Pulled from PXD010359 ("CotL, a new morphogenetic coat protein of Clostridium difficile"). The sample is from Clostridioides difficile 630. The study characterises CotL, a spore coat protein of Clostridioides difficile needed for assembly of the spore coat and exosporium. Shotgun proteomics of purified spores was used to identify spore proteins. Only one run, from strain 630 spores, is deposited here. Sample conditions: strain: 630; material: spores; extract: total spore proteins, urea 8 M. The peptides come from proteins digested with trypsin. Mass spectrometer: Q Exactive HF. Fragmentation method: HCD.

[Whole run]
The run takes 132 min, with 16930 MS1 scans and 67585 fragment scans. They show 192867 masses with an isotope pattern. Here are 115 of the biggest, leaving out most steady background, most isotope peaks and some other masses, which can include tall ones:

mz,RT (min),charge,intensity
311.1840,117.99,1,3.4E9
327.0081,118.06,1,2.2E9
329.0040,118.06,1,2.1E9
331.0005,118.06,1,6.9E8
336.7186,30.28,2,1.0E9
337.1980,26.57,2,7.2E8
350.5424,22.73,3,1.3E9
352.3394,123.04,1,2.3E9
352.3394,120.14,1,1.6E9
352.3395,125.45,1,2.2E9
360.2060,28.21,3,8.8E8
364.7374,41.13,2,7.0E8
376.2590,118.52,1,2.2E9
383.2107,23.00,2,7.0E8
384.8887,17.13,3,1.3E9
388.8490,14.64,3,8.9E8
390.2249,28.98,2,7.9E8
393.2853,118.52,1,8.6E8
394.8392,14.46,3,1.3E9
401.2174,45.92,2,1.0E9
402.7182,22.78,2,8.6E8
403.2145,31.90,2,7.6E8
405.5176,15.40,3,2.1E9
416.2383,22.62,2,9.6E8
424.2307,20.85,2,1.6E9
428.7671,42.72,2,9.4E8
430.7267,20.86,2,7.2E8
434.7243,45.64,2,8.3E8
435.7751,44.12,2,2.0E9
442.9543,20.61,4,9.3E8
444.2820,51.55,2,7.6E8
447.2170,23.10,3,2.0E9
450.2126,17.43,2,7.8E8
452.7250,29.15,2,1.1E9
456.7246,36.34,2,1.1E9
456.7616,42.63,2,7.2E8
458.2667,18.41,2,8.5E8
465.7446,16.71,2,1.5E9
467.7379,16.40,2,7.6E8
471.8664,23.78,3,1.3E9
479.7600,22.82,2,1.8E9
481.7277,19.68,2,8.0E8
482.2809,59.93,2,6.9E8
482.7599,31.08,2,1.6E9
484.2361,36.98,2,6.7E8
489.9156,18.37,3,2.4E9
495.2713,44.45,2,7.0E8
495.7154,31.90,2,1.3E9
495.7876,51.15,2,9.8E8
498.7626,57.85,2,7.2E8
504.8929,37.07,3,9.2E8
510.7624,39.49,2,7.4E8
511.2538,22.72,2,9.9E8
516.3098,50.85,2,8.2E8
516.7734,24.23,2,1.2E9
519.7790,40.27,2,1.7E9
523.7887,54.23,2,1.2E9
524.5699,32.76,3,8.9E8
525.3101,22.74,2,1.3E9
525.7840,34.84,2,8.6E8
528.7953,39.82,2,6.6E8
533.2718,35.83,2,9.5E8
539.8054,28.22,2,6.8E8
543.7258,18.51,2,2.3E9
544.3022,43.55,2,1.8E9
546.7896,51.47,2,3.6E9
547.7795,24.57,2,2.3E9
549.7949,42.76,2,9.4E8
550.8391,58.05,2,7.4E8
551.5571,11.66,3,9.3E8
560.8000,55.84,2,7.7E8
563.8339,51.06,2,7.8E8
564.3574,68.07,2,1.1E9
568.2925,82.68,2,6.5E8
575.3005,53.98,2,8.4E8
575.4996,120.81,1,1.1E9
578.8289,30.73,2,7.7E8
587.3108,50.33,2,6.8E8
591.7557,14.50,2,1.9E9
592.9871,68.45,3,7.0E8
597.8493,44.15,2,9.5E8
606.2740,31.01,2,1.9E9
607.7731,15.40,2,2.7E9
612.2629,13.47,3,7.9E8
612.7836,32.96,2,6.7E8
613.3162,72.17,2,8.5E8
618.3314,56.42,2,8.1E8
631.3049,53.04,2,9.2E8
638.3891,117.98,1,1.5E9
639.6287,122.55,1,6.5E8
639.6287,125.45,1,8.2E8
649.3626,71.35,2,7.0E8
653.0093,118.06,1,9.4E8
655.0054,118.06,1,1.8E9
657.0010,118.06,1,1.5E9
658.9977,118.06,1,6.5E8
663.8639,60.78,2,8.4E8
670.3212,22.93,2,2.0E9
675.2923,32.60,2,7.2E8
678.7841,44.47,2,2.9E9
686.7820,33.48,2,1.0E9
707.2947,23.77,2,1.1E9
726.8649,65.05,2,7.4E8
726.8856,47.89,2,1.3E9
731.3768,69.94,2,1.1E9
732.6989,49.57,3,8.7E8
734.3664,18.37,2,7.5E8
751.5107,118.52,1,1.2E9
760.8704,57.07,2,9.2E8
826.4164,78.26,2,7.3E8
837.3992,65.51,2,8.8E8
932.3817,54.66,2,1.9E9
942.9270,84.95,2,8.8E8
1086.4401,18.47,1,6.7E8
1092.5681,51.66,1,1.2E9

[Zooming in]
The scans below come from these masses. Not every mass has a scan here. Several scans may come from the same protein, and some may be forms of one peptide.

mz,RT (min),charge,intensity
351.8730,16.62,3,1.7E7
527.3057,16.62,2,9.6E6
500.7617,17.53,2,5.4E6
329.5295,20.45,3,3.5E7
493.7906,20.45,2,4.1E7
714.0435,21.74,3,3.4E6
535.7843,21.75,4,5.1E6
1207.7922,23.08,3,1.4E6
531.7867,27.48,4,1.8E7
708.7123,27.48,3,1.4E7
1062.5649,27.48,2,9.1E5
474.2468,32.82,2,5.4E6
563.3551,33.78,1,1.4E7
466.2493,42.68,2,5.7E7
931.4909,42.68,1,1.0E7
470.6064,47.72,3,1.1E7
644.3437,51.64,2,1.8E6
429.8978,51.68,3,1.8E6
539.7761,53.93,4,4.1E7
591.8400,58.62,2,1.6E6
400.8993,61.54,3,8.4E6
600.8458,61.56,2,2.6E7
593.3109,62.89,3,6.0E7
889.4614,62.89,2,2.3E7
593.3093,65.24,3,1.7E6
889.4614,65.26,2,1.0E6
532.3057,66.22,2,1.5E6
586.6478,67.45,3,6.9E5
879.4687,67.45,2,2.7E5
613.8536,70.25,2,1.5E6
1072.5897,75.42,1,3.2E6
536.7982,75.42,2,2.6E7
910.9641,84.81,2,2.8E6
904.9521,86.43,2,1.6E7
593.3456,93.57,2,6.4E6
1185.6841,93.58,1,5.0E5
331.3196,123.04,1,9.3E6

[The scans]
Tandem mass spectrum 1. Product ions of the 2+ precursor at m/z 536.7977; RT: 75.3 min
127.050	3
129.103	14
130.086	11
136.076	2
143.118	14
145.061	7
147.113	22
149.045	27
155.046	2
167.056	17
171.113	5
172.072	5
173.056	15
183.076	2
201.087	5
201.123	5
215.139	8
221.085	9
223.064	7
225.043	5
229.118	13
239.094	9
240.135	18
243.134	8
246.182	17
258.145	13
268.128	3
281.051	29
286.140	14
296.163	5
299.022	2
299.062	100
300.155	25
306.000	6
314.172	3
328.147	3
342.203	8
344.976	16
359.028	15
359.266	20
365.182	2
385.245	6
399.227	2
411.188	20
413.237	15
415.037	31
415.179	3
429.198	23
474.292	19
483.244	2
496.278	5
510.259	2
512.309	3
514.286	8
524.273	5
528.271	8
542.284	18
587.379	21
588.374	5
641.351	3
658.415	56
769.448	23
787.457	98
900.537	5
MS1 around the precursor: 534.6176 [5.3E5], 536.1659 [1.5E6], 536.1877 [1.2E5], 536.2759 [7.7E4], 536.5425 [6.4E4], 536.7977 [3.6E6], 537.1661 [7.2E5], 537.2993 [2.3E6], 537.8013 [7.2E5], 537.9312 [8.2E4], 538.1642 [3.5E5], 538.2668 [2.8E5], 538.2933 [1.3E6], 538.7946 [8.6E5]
Top candidate: DGIEALDLVK
Match confidence: 99%
Fragment ions:
147.113,y1 +K
246.182,y2 +V
359.266,y3 +L
474.292,y4 +D
587.379,y5 +L
658.415,y6 +A
787.457,y7 +E
900.537,y8 +I
173.056,b2 +DG
286.140,b3 +I
415.179,b4 +E
129.103,y1-18
130.086,y1-17
769.448,y7-18
155.046,b2-18
268.128,b3-18
145.061,a2
258.145,a3
296.163,IEA-18 internal
300.155,GIE internal
314.172,IEA internal
342.203,LDL internal
413.237,ALDL internal
429.198,EALD internal

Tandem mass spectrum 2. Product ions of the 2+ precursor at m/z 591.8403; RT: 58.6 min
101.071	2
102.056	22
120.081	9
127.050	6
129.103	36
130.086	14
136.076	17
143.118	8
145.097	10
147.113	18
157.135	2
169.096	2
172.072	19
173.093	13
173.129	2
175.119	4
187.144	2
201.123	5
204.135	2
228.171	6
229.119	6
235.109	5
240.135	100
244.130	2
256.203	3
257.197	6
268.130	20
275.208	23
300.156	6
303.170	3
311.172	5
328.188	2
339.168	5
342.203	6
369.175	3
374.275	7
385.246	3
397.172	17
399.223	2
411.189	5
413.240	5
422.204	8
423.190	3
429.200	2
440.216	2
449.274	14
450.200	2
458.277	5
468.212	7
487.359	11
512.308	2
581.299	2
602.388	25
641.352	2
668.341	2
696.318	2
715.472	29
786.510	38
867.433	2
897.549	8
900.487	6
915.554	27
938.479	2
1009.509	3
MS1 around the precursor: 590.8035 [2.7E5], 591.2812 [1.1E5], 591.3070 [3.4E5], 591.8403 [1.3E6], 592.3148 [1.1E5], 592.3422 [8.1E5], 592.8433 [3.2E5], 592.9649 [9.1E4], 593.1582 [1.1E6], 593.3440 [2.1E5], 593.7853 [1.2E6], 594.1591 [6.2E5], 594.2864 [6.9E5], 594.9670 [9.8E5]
Top candidate: D[Dehydrated]GIEALDLVKK
Match confidence: 85%
Other possibilities: something unlisted [15%]
Fragment ions:
147.113,y1 +K
275.208,y2 +K
374.275,y3 +V
487.359,y4 +L
602.388,y5 +D
715.472,y6 +L
786.510,y7 +A
915.554,y8 +E
458.277,y8(2+)
268.130,b3 +D[Dehydrated]GI
397.172,b4 +E
468.212,b5 +A
581.299,b6 +L
696.318,b7 +D
129.103,y1-18
130.086,y1-17
257.197,y2-18
385.246,y7-17(2+)
897.549,y8-18
449.274,y8-18(2+)
450.200,b5-18
127.050,a2
240.135,a3
369.175,a4
440.216,a5
201.123,LD-28 internal
228.171,VK internal
229.119,LD internal
300.156,GIE internal
328.188,DLV internal
342.203,LDL internal
413.240,ALDL internal
429.200,EALD internal
102.056,Imm-E

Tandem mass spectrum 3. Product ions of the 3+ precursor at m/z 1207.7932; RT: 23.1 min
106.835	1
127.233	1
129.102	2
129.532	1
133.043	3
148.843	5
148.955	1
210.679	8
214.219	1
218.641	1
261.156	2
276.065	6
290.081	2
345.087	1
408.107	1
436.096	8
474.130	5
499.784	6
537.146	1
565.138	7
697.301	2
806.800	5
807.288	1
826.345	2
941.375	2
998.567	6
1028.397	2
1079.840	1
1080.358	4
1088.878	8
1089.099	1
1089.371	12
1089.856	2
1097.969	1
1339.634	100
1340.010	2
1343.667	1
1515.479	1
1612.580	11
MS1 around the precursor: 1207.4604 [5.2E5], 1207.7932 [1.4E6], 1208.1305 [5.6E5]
Top candidate: unidentified

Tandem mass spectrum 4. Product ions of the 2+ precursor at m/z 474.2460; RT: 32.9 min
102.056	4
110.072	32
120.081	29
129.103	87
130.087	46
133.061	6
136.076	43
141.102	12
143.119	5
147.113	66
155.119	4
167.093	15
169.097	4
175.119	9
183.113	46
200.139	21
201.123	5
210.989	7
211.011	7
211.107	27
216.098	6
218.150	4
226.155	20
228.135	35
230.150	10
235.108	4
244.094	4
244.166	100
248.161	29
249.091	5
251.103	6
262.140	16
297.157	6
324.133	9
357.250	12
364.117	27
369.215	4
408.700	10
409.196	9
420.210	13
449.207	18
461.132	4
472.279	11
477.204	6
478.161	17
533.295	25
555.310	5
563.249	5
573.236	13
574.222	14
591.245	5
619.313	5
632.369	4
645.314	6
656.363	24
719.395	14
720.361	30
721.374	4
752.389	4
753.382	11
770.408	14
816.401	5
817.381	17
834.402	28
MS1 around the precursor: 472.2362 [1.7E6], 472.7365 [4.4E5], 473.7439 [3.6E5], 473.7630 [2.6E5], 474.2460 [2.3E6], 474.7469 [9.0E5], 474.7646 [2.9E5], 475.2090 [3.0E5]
Top candidate: LNTM[Oxidation]DIPK
Match confidence: 99%
Fragment ions:
147.113,y1 +K
244.166,y2 +P
357.250,y3 +I
472.279,y4 +D
619.313,y5 +M[Oxidation]
720.361,y6 +T
834.402,y7 +N
228.135,b2 +LN
591.245,b5 +TM[Oxidation]D
129.103,y1-18
130.087,y1-17
226.155,y2-18
656.363,y6-64
770.408,y7-64
816.401,y7-18
817.381,y7-17
408.700,y7-18(2+)
409.196,y7-17(2+)
211.107,b2-17
573.236,b5-18
574.222,b5-17
200.139,a2
563.249,a5
216.098,NT internal
249.091,TM[Oxidation] internal
364.117,TM[Oxidation]D internal
477.204,TM[Oxidation]DI internal
478.161,NTM[Oxidation]D internal

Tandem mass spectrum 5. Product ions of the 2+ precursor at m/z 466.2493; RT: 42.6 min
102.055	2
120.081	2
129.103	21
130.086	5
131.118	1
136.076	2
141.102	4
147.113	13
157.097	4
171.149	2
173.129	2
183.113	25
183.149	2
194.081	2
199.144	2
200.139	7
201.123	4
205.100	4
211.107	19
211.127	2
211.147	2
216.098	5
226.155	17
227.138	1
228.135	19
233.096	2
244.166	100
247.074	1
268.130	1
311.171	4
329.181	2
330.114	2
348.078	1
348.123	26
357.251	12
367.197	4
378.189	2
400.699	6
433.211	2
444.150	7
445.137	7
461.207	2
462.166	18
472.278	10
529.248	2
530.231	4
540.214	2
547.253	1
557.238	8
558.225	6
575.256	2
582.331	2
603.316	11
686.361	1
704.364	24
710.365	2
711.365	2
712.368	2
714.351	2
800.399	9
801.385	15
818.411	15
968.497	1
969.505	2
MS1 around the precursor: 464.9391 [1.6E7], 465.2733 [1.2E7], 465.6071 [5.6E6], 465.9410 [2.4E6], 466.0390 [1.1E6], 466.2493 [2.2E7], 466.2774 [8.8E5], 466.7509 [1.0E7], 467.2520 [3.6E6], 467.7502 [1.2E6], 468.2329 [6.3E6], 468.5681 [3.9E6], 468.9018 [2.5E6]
Compared with scan 4, the neutral mass is about 15.99 Da lighter. Recurring here: that scan's b2, y1, y2, y3 and y4. Shifted by that mass: scan 4's b5 to 575.256, y5 to 603.316, y6 to 704.364, y7 to 818.411.
Top candidate: LNTMDIPK
Match confidence: 99%
Fragment ions:
147.113,y1 +K
244.166,y2 +P
357.251,y3 +I
472.278,y4 +D
603.316,y5 +M
704.364,y6 +T
818.411,y7 +N
228.135,b2 +LN
329.181,b3 +T
575.256,b5 +MD
129.103,y1-18
130.086,y1-17
226.155,y2-18
227.138,y2-17
686.361,y6-18
800.399,y7-18
801.385,y7-17
400.699,y7-18(2+)
211.107,b2-17
311.171,b3-18
557.238,b5-18
558.225,b5-17
200.139,a2
547.253,a5
205.100,TM-28 internal
216.098,NT internal
233.096,TM internal
247.074,MD internal
330.114,TMD-18 internal
348.123,TMD internal
461.207,TMDI internal
462.166,NTMD internal

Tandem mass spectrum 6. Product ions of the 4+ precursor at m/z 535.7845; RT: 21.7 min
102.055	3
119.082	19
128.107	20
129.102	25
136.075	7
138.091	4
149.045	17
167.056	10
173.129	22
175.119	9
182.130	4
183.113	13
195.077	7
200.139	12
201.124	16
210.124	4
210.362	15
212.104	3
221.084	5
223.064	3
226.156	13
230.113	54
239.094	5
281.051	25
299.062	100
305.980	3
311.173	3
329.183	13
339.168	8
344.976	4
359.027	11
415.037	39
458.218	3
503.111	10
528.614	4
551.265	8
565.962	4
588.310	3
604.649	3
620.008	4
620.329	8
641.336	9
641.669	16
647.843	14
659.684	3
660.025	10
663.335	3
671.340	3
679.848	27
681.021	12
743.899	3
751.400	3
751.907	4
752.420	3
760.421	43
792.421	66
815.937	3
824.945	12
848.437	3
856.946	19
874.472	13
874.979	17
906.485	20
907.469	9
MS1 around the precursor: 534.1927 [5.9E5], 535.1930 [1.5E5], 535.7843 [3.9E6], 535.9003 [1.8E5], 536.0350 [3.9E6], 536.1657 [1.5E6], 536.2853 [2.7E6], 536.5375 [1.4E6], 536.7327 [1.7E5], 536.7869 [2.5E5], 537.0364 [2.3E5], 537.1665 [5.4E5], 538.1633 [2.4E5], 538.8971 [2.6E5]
Top candidate: VTQVEPKPRPVQETQM[Oxidation]TR
Match confidence: 99%
Fragment ions:
175.119,y1 +R
212.104,y3(2+) +M[Oxidation]T
551.265,y4 +Q
679.848,y11(2+)
743.899,y12(2+) +K
792.421,y13(2+) +P
528.614,y13(3+)
856.946,y14(2+) +E
906.485,y15(2+) +V
604.649,y15(3+)
681.021,y17(3+) +TQ
201.124,b2 +VT
329.183,b3 +Q
588.310,y5-64
647.843,y11-64(2+)
671.340,y11-17(2+)
760.421,y13-64(2+)
824.945,y14-64(2+)
848.437,y14-17(2+)
874.472,y15-64(2+)
183.113,b2-18
311.173,b3-18
173.129,a2
102.055,Imm-E
874.979,y15-64(2+) M+1

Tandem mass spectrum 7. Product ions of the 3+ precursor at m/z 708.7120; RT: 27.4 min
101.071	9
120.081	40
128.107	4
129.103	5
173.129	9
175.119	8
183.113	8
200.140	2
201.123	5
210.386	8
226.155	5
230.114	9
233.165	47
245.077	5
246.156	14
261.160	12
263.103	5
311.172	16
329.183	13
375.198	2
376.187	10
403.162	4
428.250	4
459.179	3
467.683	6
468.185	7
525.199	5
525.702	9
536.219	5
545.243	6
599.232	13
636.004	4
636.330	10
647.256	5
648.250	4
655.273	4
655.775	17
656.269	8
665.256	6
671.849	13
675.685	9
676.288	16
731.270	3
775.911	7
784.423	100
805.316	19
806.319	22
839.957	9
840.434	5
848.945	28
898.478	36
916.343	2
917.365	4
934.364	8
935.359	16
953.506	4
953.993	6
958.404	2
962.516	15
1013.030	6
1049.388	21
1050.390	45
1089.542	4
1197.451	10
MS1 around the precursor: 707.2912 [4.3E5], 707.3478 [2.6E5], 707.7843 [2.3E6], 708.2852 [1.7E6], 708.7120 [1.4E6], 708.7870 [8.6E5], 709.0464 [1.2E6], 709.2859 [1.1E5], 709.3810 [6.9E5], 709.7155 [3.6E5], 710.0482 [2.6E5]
Relative to scan 6, this peptide measures about 15.99 Da lighter. The peaks in common include scan 6's b2, b3 and y1. Shifted by that mass, divided by the ion's charge: that scan's y11(2+) to 671.849, y13(2+) to 784.423, y14(2+) to 848.945, y15(2+) to 898.478.
Top candidate: VTQVEPKPRPVQETQMTR
Match confidence: 90%
Fragment ions:
175.119,y1 +R
1089.542,y9
671.849,y11(2+) +PR
784.423,y13(2+) +PK
848.945,y14(2+) +E
898.478,y15(2+) +V
962.516,y16(2+) +Q
1013.030,y17(2+) +T
201.123,b2 +VT
329.183,b3 +Q
428.250,b4 +V
775.911,y13-17(2+)
840.434,y14-17(2+)
953.506,y16-18(2+)
953.993,y16-17(2+)
183.113,b2-18
311.172,b3-18
636.330,b6-18
173.129,a2
101.071,Imm-Q

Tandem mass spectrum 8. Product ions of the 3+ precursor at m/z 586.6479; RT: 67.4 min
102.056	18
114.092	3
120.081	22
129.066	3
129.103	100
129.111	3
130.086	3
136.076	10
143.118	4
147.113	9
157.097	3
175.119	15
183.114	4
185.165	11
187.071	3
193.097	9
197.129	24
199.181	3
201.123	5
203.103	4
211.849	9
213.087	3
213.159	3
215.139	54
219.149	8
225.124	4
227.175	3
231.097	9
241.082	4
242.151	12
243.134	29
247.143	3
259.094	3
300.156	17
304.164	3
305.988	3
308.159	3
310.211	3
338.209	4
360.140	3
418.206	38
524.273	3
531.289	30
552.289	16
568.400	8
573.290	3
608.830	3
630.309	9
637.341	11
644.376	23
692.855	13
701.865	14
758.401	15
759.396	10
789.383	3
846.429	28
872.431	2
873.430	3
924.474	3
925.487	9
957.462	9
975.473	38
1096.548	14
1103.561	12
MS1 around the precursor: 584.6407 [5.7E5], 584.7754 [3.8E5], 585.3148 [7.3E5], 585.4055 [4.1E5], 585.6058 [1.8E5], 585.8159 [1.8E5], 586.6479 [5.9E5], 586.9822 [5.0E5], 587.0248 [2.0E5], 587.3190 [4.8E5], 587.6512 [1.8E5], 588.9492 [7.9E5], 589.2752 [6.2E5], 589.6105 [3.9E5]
Top candidate: ELLEGLKESDLINER
Match confidence: 99%
Fragment ions:
175.119,y1 +R
304.164,y2 +E
418.206,y3 +N
531.289,y4 +I
644.376,y5 +L
759.396,y6 +D
846.429,y7 +S
975.473,y8 +E
1103.561,y9 +K
552.289,y9(2+)
608.830,y10(2+) +L
637.341,y11(2+) +G
701.865,y12(2+) +E
758.401,y13(2+) +L
243.134,b2 +EL
957.462,y8-18
692.855,y12-18(2+)
225.124,b2-18
338.209,b3-18
524.273,b5-18
1096.548,b10-18
102.056,a1
215.139,a2
187.071,EG internal
199.181,LL-28 internal
227.175,LL internal
300.156,LEG internal

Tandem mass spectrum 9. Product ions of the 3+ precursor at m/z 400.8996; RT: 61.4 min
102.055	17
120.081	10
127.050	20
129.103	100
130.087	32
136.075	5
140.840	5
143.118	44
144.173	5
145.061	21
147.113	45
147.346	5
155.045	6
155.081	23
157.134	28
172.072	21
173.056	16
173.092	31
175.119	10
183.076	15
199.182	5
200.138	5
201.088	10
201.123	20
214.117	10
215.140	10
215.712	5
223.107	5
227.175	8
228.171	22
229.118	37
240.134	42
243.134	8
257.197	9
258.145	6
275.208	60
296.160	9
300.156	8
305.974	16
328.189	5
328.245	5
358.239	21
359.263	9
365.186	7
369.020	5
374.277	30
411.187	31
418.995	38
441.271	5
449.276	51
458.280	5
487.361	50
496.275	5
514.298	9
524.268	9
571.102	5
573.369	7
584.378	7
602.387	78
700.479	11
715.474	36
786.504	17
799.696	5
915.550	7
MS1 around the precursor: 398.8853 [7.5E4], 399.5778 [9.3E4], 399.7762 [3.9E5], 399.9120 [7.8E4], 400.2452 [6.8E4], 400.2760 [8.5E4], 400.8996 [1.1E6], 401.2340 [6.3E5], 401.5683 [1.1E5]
Compared with scan 2, the neutral mass is about 18.01 Da heavier. Recurring here: that scan's y2, y3, y4, y5, y6, y7, y8 and y8(2+).
Top candidate: DGIEALDLVKK
Match confidence: 99%
Fragment ions:
147.113,y1 +K
275.208,y2 +K
374.277,y3 +V
487.361,y4 +L
602.387,y5 +D
715.474,y6 +L
358.239,y6(2+)
786.504,y7 +A
915.550,y8 +E
458.280,y8(2+)
173.056,b2 +DG
129.103,y1-18
130.087,y1-17
257.197,y2-18
584.378,y5-18
449.276,y8-18(2+)
155.045,b2-18
145.061,a2
258.145,a3
173.092,EA-28 internal
183.076,EA-18 internal
201.088,EA internal
201.123,LD-28 internal
215.140,IE-28 internal
228.171,VK internal
229.118,LD internal
243.134,IE internal
300.156,GIE internal
328.189,DLV internal
441.271,LDLV internal
102.055,Imm-E

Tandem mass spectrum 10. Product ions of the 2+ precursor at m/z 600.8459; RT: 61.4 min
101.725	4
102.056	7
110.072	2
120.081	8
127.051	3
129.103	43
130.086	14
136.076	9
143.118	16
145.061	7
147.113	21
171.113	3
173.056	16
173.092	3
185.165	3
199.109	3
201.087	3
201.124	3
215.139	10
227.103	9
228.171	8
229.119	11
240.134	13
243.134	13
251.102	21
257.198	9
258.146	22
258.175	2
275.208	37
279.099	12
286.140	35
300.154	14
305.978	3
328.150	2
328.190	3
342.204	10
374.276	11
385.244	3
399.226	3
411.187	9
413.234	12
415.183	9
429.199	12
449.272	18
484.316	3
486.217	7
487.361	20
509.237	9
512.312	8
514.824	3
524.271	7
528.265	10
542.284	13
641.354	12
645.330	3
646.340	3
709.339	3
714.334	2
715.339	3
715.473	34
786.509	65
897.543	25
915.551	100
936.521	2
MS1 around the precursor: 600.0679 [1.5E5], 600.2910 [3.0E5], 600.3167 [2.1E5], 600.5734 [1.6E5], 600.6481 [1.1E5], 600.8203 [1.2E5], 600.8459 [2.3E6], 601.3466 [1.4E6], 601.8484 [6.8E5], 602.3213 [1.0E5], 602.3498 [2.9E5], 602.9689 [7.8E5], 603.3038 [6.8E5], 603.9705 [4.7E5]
Same neutral mass as scan 9, in a different charge state and at about the same time. Shared peaks include that scan's b2, y1, y2, y3, y4, y6, y7 and y8.
Top candidate: DGIEALDLVKK
Match confidence: 99%
Fragment ions:
147.113,y1 +K
275.208,y2 +K
374.276,y3 +V
487.361,y4 +L
715.473,y6 +LD
786.509,y7 +A
915.551,y8 +E
514.824,y9(2+) +I
173.056,b2 +DG
286.140,b3 +I
415.183,b4 +E
486.217,b5 +A
714.334,b7 +LD
129.103,y1-18
130.086,y1-17
257.198,y2-18
385.244,y7-17(2+)
897.543,y8-18
449.272,y8-18(2+)
145.061,a2
258.146,a3
143.118,GI-28 internal
171.113,GI internal
173.092,EA-28 internal
201.087,EA internal
201.124,LD-28 internal
215.139,IE-28 internal
228.171,VK internal
229.119,LD internal
243.134,IE internal
300.154,GIE internal
342.204,LDL internal
429.199,EALD internal
102.056,Imm-E

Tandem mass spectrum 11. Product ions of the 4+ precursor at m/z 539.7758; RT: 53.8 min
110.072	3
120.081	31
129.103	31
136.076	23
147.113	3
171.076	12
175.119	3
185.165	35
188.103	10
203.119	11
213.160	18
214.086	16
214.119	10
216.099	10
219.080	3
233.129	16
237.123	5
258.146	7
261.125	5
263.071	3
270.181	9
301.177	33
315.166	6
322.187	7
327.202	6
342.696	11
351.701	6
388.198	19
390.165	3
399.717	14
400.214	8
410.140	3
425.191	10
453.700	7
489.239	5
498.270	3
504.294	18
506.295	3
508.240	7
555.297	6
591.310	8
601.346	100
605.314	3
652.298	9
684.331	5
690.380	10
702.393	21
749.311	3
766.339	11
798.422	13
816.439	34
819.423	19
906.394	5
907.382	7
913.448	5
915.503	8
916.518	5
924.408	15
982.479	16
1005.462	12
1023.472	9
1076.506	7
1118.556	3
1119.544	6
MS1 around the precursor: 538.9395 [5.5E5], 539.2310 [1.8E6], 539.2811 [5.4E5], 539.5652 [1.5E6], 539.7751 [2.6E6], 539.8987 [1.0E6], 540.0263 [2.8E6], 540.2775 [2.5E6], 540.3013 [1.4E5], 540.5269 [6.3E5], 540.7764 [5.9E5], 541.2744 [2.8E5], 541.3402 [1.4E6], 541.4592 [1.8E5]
Top candidate: no peptide assigned

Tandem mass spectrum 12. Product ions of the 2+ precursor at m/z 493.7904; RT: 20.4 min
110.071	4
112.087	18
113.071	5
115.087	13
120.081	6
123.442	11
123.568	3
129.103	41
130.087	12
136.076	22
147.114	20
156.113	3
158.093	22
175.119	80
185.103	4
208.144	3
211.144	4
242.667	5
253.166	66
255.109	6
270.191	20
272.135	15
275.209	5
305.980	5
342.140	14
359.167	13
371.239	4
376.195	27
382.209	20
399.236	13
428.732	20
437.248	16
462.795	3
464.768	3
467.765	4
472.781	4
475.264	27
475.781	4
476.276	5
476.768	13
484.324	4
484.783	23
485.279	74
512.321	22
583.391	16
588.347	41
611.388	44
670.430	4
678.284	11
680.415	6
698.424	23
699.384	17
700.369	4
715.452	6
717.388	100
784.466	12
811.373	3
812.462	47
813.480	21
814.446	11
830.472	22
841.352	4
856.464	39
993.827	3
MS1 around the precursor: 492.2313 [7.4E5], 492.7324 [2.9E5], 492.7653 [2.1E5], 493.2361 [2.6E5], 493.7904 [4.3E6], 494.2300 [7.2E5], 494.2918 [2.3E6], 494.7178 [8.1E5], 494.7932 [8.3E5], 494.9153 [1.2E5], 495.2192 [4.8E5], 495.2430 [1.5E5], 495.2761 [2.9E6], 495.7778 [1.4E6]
Top candidate: IRELVSNR
Match confidence: 99%
Fragment ions:
175.119,y1 +R
376.195,y3 +SN
475.264,y4 +V
588.347,y5 +L
717.388,y6 +E
437.248,y7(2+) +R
270.191,b2 +IR
399.236,b3 +E
512.321,b4 +L
611.388,b5 +V
698.424,b6 +S
812.462,b7 +N
158.093,y1-17
272.135,y2-17
359.167,y3-17
699.384,y6-18
700.369,y6-17
856.464,y7-17
428.732,y7-17(2+)
253.166,b2-17
382.209,b3-17
680.415,b6-18
371.239,a3
484.324,a4
583.391,a5
670.430,a6
784.466,a7
484.783,precursor-18(2+)
485.279,precursor-17(2+)
112.087,Imm-R-17

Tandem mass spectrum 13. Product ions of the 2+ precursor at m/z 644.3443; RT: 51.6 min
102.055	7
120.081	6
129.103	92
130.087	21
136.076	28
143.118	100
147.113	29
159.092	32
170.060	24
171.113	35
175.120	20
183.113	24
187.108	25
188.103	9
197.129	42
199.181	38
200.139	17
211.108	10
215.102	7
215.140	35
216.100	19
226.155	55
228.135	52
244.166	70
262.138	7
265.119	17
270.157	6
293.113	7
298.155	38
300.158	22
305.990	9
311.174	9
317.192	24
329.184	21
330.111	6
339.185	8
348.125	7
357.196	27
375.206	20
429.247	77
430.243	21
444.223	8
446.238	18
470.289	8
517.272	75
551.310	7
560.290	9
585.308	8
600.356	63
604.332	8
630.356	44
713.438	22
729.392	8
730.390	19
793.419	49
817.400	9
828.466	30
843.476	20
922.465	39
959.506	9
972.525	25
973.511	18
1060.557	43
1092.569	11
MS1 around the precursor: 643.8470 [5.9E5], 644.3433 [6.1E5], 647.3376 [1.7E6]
Compared with scan 5, this peptide measures about 356.19 Da heavier. Shared peaks include scan 5's b2, b3, y1 and y2. Moved by the same mass: scan 5's y3 to 713.438 (y6 here), y4 to 828.466 (y7 here), y5 to 959.506 (y8 here), y6 to 1060.557 (y9 here).
Top candidate: LNTMDIPKMPK
Match confidence: 99%
Fragment ions:
147.113,y1 +K
244.166,y2 +P
375.206,y3 +M
600.356,y5 +PK
713.438,y6 +I
828.466,y7 +D
959.506,y8 +M
1060.557,y9 +T
228.135,b2 +LN
329.184,b3 +T
129.103,y1-18
130.087,y1-17
226.155,y2-18
357.196,y3-18
211.108,b2-17
311.174,b3-18
200.139,a2
330.111,TMD-18 internal
348.125,TMD internal

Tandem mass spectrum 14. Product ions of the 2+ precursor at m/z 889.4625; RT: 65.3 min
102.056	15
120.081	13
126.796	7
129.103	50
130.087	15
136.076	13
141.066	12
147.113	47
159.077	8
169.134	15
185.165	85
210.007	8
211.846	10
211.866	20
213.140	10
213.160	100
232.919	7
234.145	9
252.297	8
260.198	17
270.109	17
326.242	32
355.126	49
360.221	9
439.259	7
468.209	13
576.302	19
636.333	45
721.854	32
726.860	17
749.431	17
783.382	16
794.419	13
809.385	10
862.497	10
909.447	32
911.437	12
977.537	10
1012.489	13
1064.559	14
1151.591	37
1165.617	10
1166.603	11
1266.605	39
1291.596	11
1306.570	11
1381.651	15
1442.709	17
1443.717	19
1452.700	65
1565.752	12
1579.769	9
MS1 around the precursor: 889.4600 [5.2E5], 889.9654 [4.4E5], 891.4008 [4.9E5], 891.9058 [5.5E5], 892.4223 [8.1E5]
Top candidate: IVLADDNKDFC[Carbamidomethyl]QVLK
Match confidence: 99%
Fragment ions:
147.113,y1 +K
260.198,y2 +L
794.419,y6
909.447,y7 +D
1151.591,y9 +NK
576.302,y9(2+)
1266.605,y10 +D
1381.651,y11 +D
1452.700,y12 +A
1565.752,y13 +L
783.382,y13(2+)
213.160,b2 +IV
326.242,b3 +L
1291.596,b11
129.103,y1-18
130.087,y1-17
185.165,a2
120.081,Imm-F

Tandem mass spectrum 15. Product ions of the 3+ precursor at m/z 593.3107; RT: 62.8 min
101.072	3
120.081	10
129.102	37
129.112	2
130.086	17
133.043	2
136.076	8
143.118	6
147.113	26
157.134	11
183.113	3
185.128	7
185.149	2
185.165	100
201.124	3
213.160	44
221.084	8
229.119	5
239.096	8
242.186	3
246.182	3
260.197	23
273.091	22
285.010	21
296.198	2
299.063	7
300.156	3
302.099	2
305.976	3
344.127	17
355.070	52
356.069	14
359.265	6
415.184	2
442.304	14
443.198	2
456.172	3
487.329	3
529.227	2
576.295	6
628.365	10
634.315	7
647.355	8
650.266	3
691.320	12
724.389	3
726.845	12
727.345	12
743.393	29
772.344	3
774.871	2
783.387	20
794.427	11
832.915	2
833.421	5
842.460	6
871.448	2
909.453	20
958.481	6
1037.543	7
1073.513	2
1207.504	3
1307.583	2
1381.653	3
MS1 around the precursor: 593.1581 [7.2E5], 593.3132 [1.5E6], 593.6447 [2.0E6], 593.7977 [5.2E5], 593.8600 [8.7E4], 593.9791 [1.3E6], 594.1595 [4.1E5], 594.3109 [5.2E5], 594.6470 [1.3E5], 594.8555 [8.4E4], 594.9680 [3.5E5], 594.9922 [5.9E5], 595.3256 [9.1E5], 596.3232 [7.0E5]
Same neutral mass as scan 14, at another charge, but 2 min earlier. The peaks in common include that scan's b2, y1, y2, y6, y7, y9(2+), y11 and y13(2+).
Top candidate: IVLADDNKDFC[Carbamidomethyl]QVLK
Match confidence: 99%
Fragment ions:
147.113,y1 +K
260.197,y2 +L
359.265,y3 +V
487.329,y4 +Q
647.355,y5 +C[Carbamidomethyl]
794.427,y6 +F
909.453,y7 +D
1037.543,y8 +K
576.295,y9(2+) +N
1381.653,y11 +DD
691.320,y11(2+)
726.845,y12(2+) +A
783.387,y13(2+) +L
832.915,y14(2+) +V
213.160,b2 +IV
129.102,y1-18
130.086,y1-17
242.186,y2-18
774.871,y13-17(2+)
185.165,a2
157.134,LA-28 internal
185.128,LA internal
300.156,LAD internal
302.099,ADD internal
415.184,LADD internal
101.072,Imm-Q
120.081,Imm-F
133.043,Imm-C(cam)
727.345,y12(2+) M+1

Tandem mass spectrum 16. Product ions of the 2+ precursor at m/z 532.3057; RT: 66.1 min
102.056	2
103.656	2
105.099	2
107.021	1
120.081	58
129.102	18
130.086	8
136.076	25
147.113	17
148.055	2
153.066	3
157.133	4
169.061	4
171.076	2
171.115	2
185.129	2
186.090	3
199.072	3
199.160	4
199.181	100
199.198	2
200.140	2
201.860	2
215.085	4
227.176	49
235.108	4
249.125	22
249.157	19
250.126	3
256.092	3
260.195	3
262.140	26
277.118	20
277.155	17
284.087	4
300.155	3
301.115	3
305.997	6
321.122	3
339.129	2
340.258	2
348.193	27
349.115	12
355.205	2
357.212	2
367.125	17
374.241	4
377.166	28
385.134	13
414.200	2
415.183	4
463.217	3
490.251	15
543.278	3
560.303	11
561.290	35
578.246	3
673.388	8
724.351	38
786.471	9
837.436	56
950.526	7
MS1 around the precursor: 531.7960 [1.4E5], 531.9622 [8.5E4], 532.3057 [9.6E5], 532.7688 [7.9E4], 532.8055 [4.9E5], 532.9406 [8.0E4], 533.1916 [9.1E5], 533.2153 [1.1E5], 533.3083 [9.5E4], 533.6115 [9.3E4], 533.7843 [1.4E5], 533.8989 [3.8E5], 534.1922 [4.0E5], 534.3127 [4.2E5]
Top candidate: LILYAIDDK
Match confidence: 99%
Fragment ions:
147.113,y1 +K
262.140,y2 +D
377.166,y3 +D
490.251,y4 +I
561.290,y5 +A
724.351,y6 +Y
837.436,y7 +L
950.526,y8 +I
227.176,b2 +LI
340.258,b3 +L
129.102,y1-18
130.086,y1-17
543.278,y5-18
199.181,a2
157.133,AI-28 internal
185.129,AI internal
235.108,YA internal
277.155,LY internal
300.155,AID internal
348.193,LYA internal
415.183,AIDD internal
463.217,YAID internal
136.076,Imm-Y

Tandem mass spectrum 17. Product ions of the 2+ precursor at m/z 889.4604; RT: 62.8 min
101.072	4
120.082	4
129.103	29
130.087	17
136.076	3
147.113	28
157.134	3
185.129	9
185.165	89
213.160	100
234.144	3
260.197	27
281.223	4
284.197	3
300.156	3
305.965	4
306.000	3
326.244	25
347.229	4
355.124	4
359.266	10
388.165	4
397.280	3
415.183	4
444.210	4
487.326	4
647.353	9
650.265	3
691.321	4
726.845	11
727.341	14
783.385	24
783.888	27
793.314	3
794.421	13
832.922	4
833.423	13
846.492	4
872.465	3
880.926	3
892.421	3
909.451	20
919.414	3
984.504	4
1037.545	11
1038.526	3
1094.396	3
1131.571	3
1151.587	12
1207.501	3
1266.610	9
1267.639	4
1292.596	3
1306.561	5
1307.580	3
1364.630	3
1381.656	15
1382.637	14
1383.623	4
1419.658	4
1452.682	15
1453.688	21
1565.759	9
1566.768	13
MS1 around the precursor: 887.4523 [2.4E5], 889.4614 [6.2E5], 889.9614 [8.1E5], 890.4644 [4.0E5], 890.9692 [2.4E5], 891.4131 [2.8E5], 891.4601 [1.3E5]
Same neutral mass as scan 15, at another charge and at about the same time. Recurring here: scan 15's y6, y7, y8, y11, y11(2+), y12(2+), y13(2+) and y14(2+).
Top candidate: IVLADDNKDFC[Carbamidomethyl]QVLK
Match confidence: 99%
Fragment ions:
147.113,y1 +K
260.197,y2 +L
359.266,y3 +V
487.326,y4 +Q
647.353,y5 +C[Carbamidomethyl]
794.421,y6 +F
909.451,y7 +D
1037.545,y8 +K
1151.587,y9 +N
1266.610,y10 +D
1381.656,y11 +D
691.321,y11(2+)
1452.682,y12 +A
726.845,y12(2+)
1565.759,y13 +L
783.385,y13(2+)
832.922,y14(2+) +V
213.160,b2 +IV
326.244,b3 +L
397.280,b4 +A
984.504,b9
1131.571,b10 +F
1419.658,b12 +C[Carbamidomethyl]Q
129.103,y1-18
130.087,y1-17
892.421,y7-17
1364.630,y11-17
185.165,a2
157.134,LA-28 internal
185.129,LA internal
284.197,VLA internal
300.156,LAD internal
388.165,C[Carbamidomethyl]QV internal
415.183,LADD internal
101.072,Imm-Q
120.082,Imm-F
727.341,y12(2+) M+1
783.888,y13(2+) M+1
1453.688,y12 M+1
1566.768,y13 M+1

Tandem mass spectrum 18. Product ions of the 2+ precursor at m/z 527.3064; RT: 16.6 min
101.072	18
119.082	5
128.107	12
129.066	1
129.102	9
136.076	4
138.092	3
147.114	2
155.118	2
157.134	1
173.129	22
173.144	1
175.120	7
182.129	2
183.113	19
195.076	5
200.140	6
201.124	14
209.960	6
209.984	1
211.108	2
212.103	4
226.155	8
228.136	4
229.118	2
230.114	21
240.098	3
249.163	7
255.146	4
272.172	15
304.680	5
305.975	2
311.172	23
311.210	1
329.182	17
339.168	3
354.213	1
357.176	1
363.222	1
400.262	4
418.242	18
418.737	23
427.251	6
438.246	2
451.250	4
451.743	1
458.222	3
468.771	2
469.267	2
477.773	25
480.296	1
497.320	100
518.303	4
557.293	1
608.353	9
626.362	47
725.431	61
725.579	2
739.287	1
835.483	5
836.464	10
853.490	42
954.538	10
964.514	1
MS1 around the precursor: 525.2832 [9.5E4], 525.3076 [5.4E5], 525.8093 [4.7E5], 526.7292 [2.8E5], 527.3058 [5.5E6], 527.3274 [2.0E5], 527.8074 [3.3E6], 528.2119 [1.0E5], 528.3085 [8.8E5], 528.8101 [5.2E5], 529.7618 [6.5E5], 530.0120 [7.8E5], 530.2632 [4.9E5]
Relative to scan 7, the neutral mass is about 1070.52 Da lighter. The peaks in common include scan 7's b2, b3 and y1. Shifted by that mass, divided by the ion's charge: that scan's y13(2+) to 249.163 (y4(2+) here), y15(2+) to 363.222 (y6(2+) here), y16(2+) to 427.251 (y7(2+) here), y17(2+) to 477.773 (y8(2+) here).
Top candidate: VTQVEPKPR
Match confidence: 99%
Fragment ions:
175.120,y1 +R
272.172,y2 +P
497.320,y4 +PK
249.163,y4(2+)
626.362,y5 +E
725.431,y6 +V
363.222,y6(2+)
853.490,y7 +Q
427.251,y7(2+)
954.538,y8 +T
477.773,y8(2+)
201.124,b2 +VT
329.182,b3 +Q
557.293,b5 +VE
255.146,y2-17
480.296,y4-17
608.353,y5-18
304.680,y5-18(2+)
354.213,y6-18(2+)
835.483,y7-18
836.464,y7-17
418.242,y7-18(2+)
418.737,y7-17(2+)
468.771,y8-18(2+)
183.113,b2-18
311.172,b3-18
173.129,a2
518.303,precursor-18(2+)
200.140,QV-28 internal
211.108,VE-18 internal
212.103,TQ-18 internal
226.155,PK internal
228.136,QV internal
229.118,VE internal
230.114,TQ internal
339.168,QVE-18 internal
357.176,QVE internal
458.222,TQVE internal
101.072,Imm-Q

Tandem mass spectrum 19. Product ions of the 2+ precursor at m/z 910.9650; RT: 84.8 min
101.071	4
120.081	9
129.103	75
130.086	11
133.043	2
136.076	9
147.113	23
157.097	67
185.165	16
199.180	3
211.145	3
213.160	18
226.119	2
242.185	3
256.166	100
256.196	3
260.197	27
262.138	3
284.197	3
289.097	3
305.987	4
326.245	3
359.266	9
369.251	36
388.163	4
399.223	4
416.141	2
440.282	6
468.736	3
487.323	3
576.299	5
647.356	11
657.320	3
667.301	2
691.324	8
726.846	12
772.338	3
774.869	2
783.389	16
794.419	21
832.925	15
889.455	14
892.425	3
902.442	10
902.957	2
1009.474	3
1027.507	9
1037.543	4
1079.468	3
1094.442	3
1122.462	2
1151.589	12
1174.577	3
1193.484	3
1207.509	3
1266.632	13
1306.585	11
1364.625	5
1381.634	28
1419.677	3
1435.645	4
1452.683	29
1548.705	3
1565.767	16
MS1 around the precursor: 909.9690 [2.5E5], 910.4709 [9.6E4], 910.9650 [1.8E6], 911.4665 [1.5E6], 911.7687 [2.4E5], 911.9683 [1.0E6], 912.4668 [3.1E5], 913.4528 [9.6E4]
Compared with scan 14, the neutral mass is about 43.01 Da heavier. The peaks in common include that scan's y2, y6, y9, y9(2+), y11, y12, y13 and y13(2+). Moved by the same mass: that scan's b2 to 256.166, b3 to 369.251.
Top candidate: [Carbamyl]-IVLADDNKDFC[Carbamidomethyl]QVLK
Match confidence: 90%
Fragment ions:
147.113,y1 +K
260.197,y2 +L
359.266,y3 +V
487.323,y4 +Q
647.356,y5 +C[Carbamidomethyl]
794.419,y6 +F
1037.543,y8 +KD
1151.589,y9 +N
576.299,y9(2+)
1381.634,y11 +DD
691.324,y11(2+)
1452.683,y12 +A
726.846,y12(2+)
1565.767,y13 +L
783.389,y13(2+)
832.925,y14(2+) +V
157.097,b1 +[Carbamyl]-I
256.166,b2 +V
369.251,b3 +L
1027.507,b9
1174.577,b10 +F
130.086,y1-17
242.185,y2-18
892.425,y7-17
1364.625,y11-17
1435.645,y12-17
774.869,y13-17(2+)
129.103,a1
185.165,VL-28 internal
213.160,VL internal
284.197,VLA internal
289.097,C[Carbamidomethyl]Q internal
388.163,C[Carbamidomethyl]QV internal
399.223,VLAD internal
416.141,ADDN internal
101.071,Imm-Q
120.081,Imm-F
133.043,Imm-C(cam)

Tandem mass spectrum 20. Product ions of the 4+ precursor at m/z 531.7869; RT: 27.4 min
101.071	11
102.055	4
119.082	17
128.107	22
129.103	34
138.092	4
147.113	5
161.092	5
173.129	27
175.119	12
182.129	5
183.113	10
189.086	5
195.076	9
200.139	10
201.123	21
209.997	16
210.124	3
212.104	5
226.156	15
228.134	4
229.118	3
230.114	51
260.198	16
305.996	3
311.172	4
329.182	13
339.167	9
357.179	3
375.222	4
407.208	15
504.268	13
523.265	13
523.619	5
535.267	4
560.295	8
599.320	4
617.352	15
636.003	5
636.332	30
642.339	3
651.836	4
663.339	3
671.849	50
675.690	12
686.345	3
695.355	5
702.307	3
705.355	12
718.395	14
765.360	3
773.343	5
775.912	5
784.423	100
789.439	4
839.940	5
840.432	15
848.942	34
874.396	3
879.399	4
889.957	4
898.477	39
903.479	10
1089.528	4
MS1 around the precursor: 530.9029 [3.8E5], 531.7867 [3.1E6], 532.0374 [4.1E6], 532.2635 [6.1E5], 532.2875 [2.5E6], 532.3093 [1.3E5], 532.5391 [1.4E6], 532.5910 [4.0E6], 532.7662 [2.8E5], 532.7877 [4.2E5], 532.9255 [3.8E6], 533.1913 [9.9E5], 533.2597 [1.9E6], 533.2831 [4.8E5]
Same neutral mass as scan 7, at another charge and at about the same time. Shared peaks include scan 7's b2, b3, y1, y9, y11(2+), y13(2+), y14(2+) and y15(2+).
Top candidate: VTQVEPKPRPVQETQMTR
Match confidence: 99%
Fragment ions:
175.119,y1 +R
407.208,y3 +MT
535.267,y4 +Q
765.360,y6 +ET
1089.528,y9 +PVQ
671.849,y11(2+) +PR
784.423,y13(2+) +PK
848.942,y14(2+) +E
898.477,y15(2+) +V
599.320,y15(3+)
675.690,y17(3+) +TQ
201.123,b2 +VT
329.182,b3 +Q
663.339,y11-17(2+)
775.912,y13-17(2+)
839.940,y14-18(2+)
840.432,y14-17(2+)
889.957,y15-17(2+)
183.113,b2-18
311.172,b3-18
636.332,b6-18
173.129,a2
200.139,QV-28 internal
212.104,TQ-18 internal
226.156,PK internal
228.134,QV internal
229.118,VE internal
230.114,TQ internal
339.167,QVE-18 internal
357.179,QVE internal
101.071,Imm-Q
102.055,Imm-E
Probably co-isolated: TSTGMGTNGATLEDIK, 3+, precursor 532.59. Ions: y1 147.113, b2 189.086, y2 260.198, y3 375.222, y4 504.268, y5 617.352, y6 718.395, y7 789.439

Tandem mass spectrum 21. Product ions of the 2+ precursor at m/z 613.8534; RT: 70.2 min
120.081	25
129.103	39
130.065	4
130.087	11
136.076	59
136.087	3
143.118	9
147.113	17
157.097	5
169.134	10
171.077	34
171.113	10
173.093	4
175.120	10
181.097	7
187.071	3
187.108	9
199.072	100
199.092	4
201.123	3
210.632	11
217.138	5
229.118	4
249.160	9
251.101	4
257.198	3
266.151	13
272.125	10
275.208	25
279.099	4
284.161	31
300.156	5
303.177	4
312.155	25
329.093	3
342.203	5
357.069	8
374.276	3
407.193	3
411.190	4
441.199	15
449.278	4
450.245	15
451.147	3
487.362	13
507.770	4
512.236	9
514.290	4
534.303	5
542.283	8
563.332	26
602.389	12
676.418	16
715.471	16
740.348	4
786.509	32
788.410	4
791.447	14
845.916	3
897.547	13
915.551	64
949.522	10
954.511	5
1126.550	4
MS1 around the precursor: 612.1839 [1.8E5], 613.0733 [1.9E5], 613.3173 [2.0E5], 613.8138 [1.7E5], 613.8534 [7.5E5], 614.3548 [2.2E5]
Relative to scan 10, the neutral mass is about 26.01 Da heavier. Shared peaks include scan 10's y1, y2, y3, y4, y6, y7 and y8. Shifted by that mass: scan 10's b2 to 199.072, b3 to 312.155, b4 to 441.199, b5 to 512.236, b7 to 740.348.
Top candidate: [Delta:H(2)C(2)]-DGIEALDLVKK
Match confidence: 90%
Fragment ions:
147.113,y1 +K
275.208,y2 +K
374.276,y3 +V
487.362,y4 +L
602.389,y5 +D
715.471,y6 +L
786.509,y7 +A
915.551,y8 +E
199.072,b2 +[Delta:H(2)C(2)]-DG
312.155,b3 +I
441.199,b4 +E
512.236,b5 +A
740.348,b7 +LD
129.103,y1-18
130.087,y1-17
257.198,y2-18
897.547,y8-18
449.278,y8-18(2+)
171.077,a2
284.161,a3
143.118,GI-28 internal
171.113,GI internal
201.123,LD-28 internal
229.118,LD internal
300.156,GIE internal
342.203,LDL internal

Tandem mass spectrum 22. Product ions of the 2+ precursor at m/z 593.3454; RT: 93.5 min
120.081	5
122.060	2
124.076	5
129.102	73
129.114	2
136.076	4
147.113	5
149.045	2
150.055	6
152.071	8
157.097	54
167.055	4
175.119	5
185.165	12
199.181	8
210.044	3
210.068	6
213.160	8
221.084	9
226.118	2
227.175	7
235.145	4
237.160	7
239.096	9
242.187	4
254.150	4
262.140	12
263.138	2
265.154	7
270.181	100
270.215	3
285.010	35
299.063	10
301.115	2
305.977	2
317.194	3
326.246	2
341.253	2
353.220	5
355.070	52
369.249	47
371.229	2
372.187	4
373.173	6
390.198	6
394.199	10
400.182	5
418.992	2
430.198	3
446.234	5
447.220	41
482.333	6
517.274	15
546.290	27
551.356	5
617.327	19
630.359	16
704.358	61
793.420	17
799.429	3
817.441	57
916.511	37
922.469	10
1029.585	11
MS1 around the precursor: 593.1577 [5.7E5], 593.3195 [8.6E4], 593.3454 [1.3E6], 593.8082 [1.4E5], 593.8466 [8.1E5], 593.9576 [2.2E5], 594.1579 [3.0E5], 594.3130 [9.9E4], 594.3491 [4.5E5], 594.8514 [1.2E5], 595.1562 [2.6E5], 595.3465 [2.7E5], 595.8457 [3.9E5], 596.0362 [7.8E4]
Top candidate: [Carbamyl]-IIVLSAVGQDK
Match confidence: 90%
Fragment ions:
147.113,y1 +K
262.140,y2 +D
390.198,y3 +Q
447.220,y4 +G
546.290,y5 +V
617.327,y6 +A
704.358,y7 +S
817.441,y8 +L
916.511,y9 +V
1029.585,y10 +I
157.097,b1 +[Carbamyl]-I
270.181,b2 +I
369.249,b3 +V
482.333,b4 +L
372.187,y3-18
373.173,y3-17
430.198,y4-17
799.429,y8-18
551.356,b5-18
129.102,a1
242.187,a2
341.253,a3
185.165,IV-28 internal
213.160,IV internal
301.115,GQD internal
326.246,IVL internal
371.229,VLSA internal
400.182,VGQD internal

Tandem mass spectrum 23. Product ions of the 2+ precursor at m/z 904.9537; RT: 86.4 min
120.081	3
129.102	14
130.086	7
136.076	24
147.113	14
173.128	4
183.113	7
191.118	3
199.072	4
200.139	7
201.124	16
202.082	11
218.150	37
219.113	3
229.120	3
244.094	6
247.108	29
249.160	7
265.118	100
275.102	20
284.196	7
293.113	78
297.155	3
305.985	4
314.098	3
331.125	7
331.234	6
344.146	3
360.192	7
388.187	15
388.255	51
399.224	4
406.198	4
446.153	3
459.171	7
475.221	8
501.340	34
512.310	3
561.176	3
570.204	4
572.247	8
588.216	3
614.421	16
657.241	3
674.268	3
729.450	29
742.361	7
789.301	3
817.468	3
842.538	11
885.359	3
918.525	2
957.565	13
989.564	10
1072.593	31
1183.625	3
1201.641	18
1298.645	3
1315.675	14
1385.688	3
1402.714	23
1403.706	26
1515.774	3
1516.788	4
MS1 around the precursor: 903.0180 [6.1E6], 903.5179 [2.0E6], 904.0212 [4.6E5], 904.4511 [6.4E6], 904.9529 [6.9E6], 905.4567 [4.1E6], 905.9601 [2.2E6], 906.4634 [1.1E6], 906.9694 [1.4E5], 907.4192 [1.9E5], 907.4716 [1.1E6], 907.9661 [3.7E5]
Top candidate: EYLSNEDDIDILGIAK isolated at M+1
Match confidence: 99%
Fragment ions:
147.113,y1 +K
218.150,y2 +A
331.234,y3 +I
388.255,y4 +G
501.340,y5 +L
614.421,y6 +I
729.450,y7 +D
842.538,y8 +I
957.565,y9 +D
1072.593,y10 +D
1201.641,y11 +E
1315.675,y12 +N
1402.714,y13 +S
293.113,b2 +EY
406.198,b3 +L
129.102,y1-18
130.086,y1-17
200.139,y2-18
201.124,y2-17
1183.625,y11-18
1298.645,y12-17
1385.688,y13-17
275.102,b2-18
388.187,b3-18
475.221,b4-18
265.118,a2
202.082,SN internal
229.120,DI internal
244.094,NE internal
284.196,ILG internal
331.125,SNE internal
344.146,DDI internal
399.224,DILG internal
446.153,SNED internal
459.171,DDID internal
136.076,Imm-Y
1403.706,y13 M+1

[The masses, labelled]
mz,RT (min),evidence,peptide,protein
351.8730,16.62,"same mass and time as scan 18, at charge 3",VTQVEPKPR,spo0A
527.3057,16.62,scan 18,VTQVEPKPR,spo0A
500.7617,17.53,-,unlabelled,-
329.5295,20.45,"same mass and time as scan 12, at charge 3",IRELVSNR,spo0A
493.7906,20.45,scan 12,IRELVSNR,spo0A
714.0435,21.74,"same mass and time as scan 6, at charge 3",VTQVEPKPRPVQETQM[Oxidation]TR,spo0A
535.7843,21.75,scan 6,VTQVEPKPRPVQETQM[Oxidation]TR,spo0A
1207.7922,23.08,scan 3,unlabelled,-
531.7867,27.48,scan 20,VTQVEPKPRPVQETQMTR,spo0A
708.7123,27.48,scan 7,VTQVEPKPRPVQETQMTR,spo0A
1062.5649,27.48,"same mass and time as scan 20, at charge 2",VTQVEPKPRPVQETQMTR,spo0A
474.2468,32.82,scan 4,LNTM[Oxidation]DIPK,spo0A
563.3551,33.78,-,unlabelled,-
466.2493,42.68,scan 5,LNTMDIPK,spo0A
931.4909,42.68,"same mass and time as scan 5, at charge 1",LNTMDIPK,spo0A
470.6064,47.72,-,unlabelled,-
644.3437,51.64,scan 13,LNTMDIPKMPK,spo0A
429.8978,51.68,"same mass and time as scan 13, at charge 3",LNTMDIPKMPK,spo0A
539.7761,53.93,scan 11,unlabelled,-
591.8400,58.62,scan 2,D[Dehydrated]GIEALDLVKK,spo0A
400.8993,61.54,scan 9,DGIEALDLVKK,spo0A
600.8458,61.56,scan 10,DGIEALDLVKK,spo0A
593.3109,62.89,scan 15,IVLADDNKDFC[Carbamidomethyl]QVLK,spo0A
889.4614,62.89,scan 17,IVLADDNKDFC[Carbamidomethyl]QVLK,spo0A
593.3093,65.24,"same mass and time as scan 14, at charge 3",IVLADDNKDFC[Carbamidomethyl]QVLK,spo0A
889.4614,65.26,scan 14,IVLADDNKDFC[Carbamidomethyl]QVLK,spo0A
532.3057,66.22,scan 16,LILYAIDDK,ctsR
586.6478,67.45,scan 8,ELLEGLKESDLINER,ctsR
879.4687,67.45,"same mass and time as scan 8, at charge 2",ELLEGLKESDLINER,ctsR
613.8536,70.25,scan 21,[Delta:H(2)C(2)]-DGIEALDLVKK,spo0A
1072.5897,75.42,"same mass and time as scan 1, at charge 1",DGIEALDLVK,spo0A
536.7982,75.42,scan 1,DGIEALDLVK,spo0A
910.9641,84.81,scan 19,[Carbamyl]-IVLADDNKDFC[Carbamidomethyl]QVLK,spo0A
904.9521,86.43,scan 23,EYLSNEDDIDILGIAK isolated at M+1,spo0A
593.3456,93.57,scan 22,[Carbamyl]-IIVLSAVGQDK,spo0A
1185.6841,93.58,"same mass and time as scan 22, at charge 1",[Carbamyl]-IIVLSAVGQDK,spo0A
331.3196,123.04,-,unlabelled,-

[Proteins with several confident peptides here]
- Scans 1, 2, 4, 5, 6, 7, 9, 10, 12, 13, 14, 15, 17, 18, 19, 20, 21, 22 and 23: 10 peptides of Stage 0 sporulation protein A homolog (spo0A, P52938). These scans cover residues 11-52, 76-97 and 124-149 of its 274 residues.
- Scans 8 and 16: 2 peptides of Transcriptional regulator CtsR (ctsR, Q18CA8). These scans cover residues 98-112 and 116-124 of its 154 residues.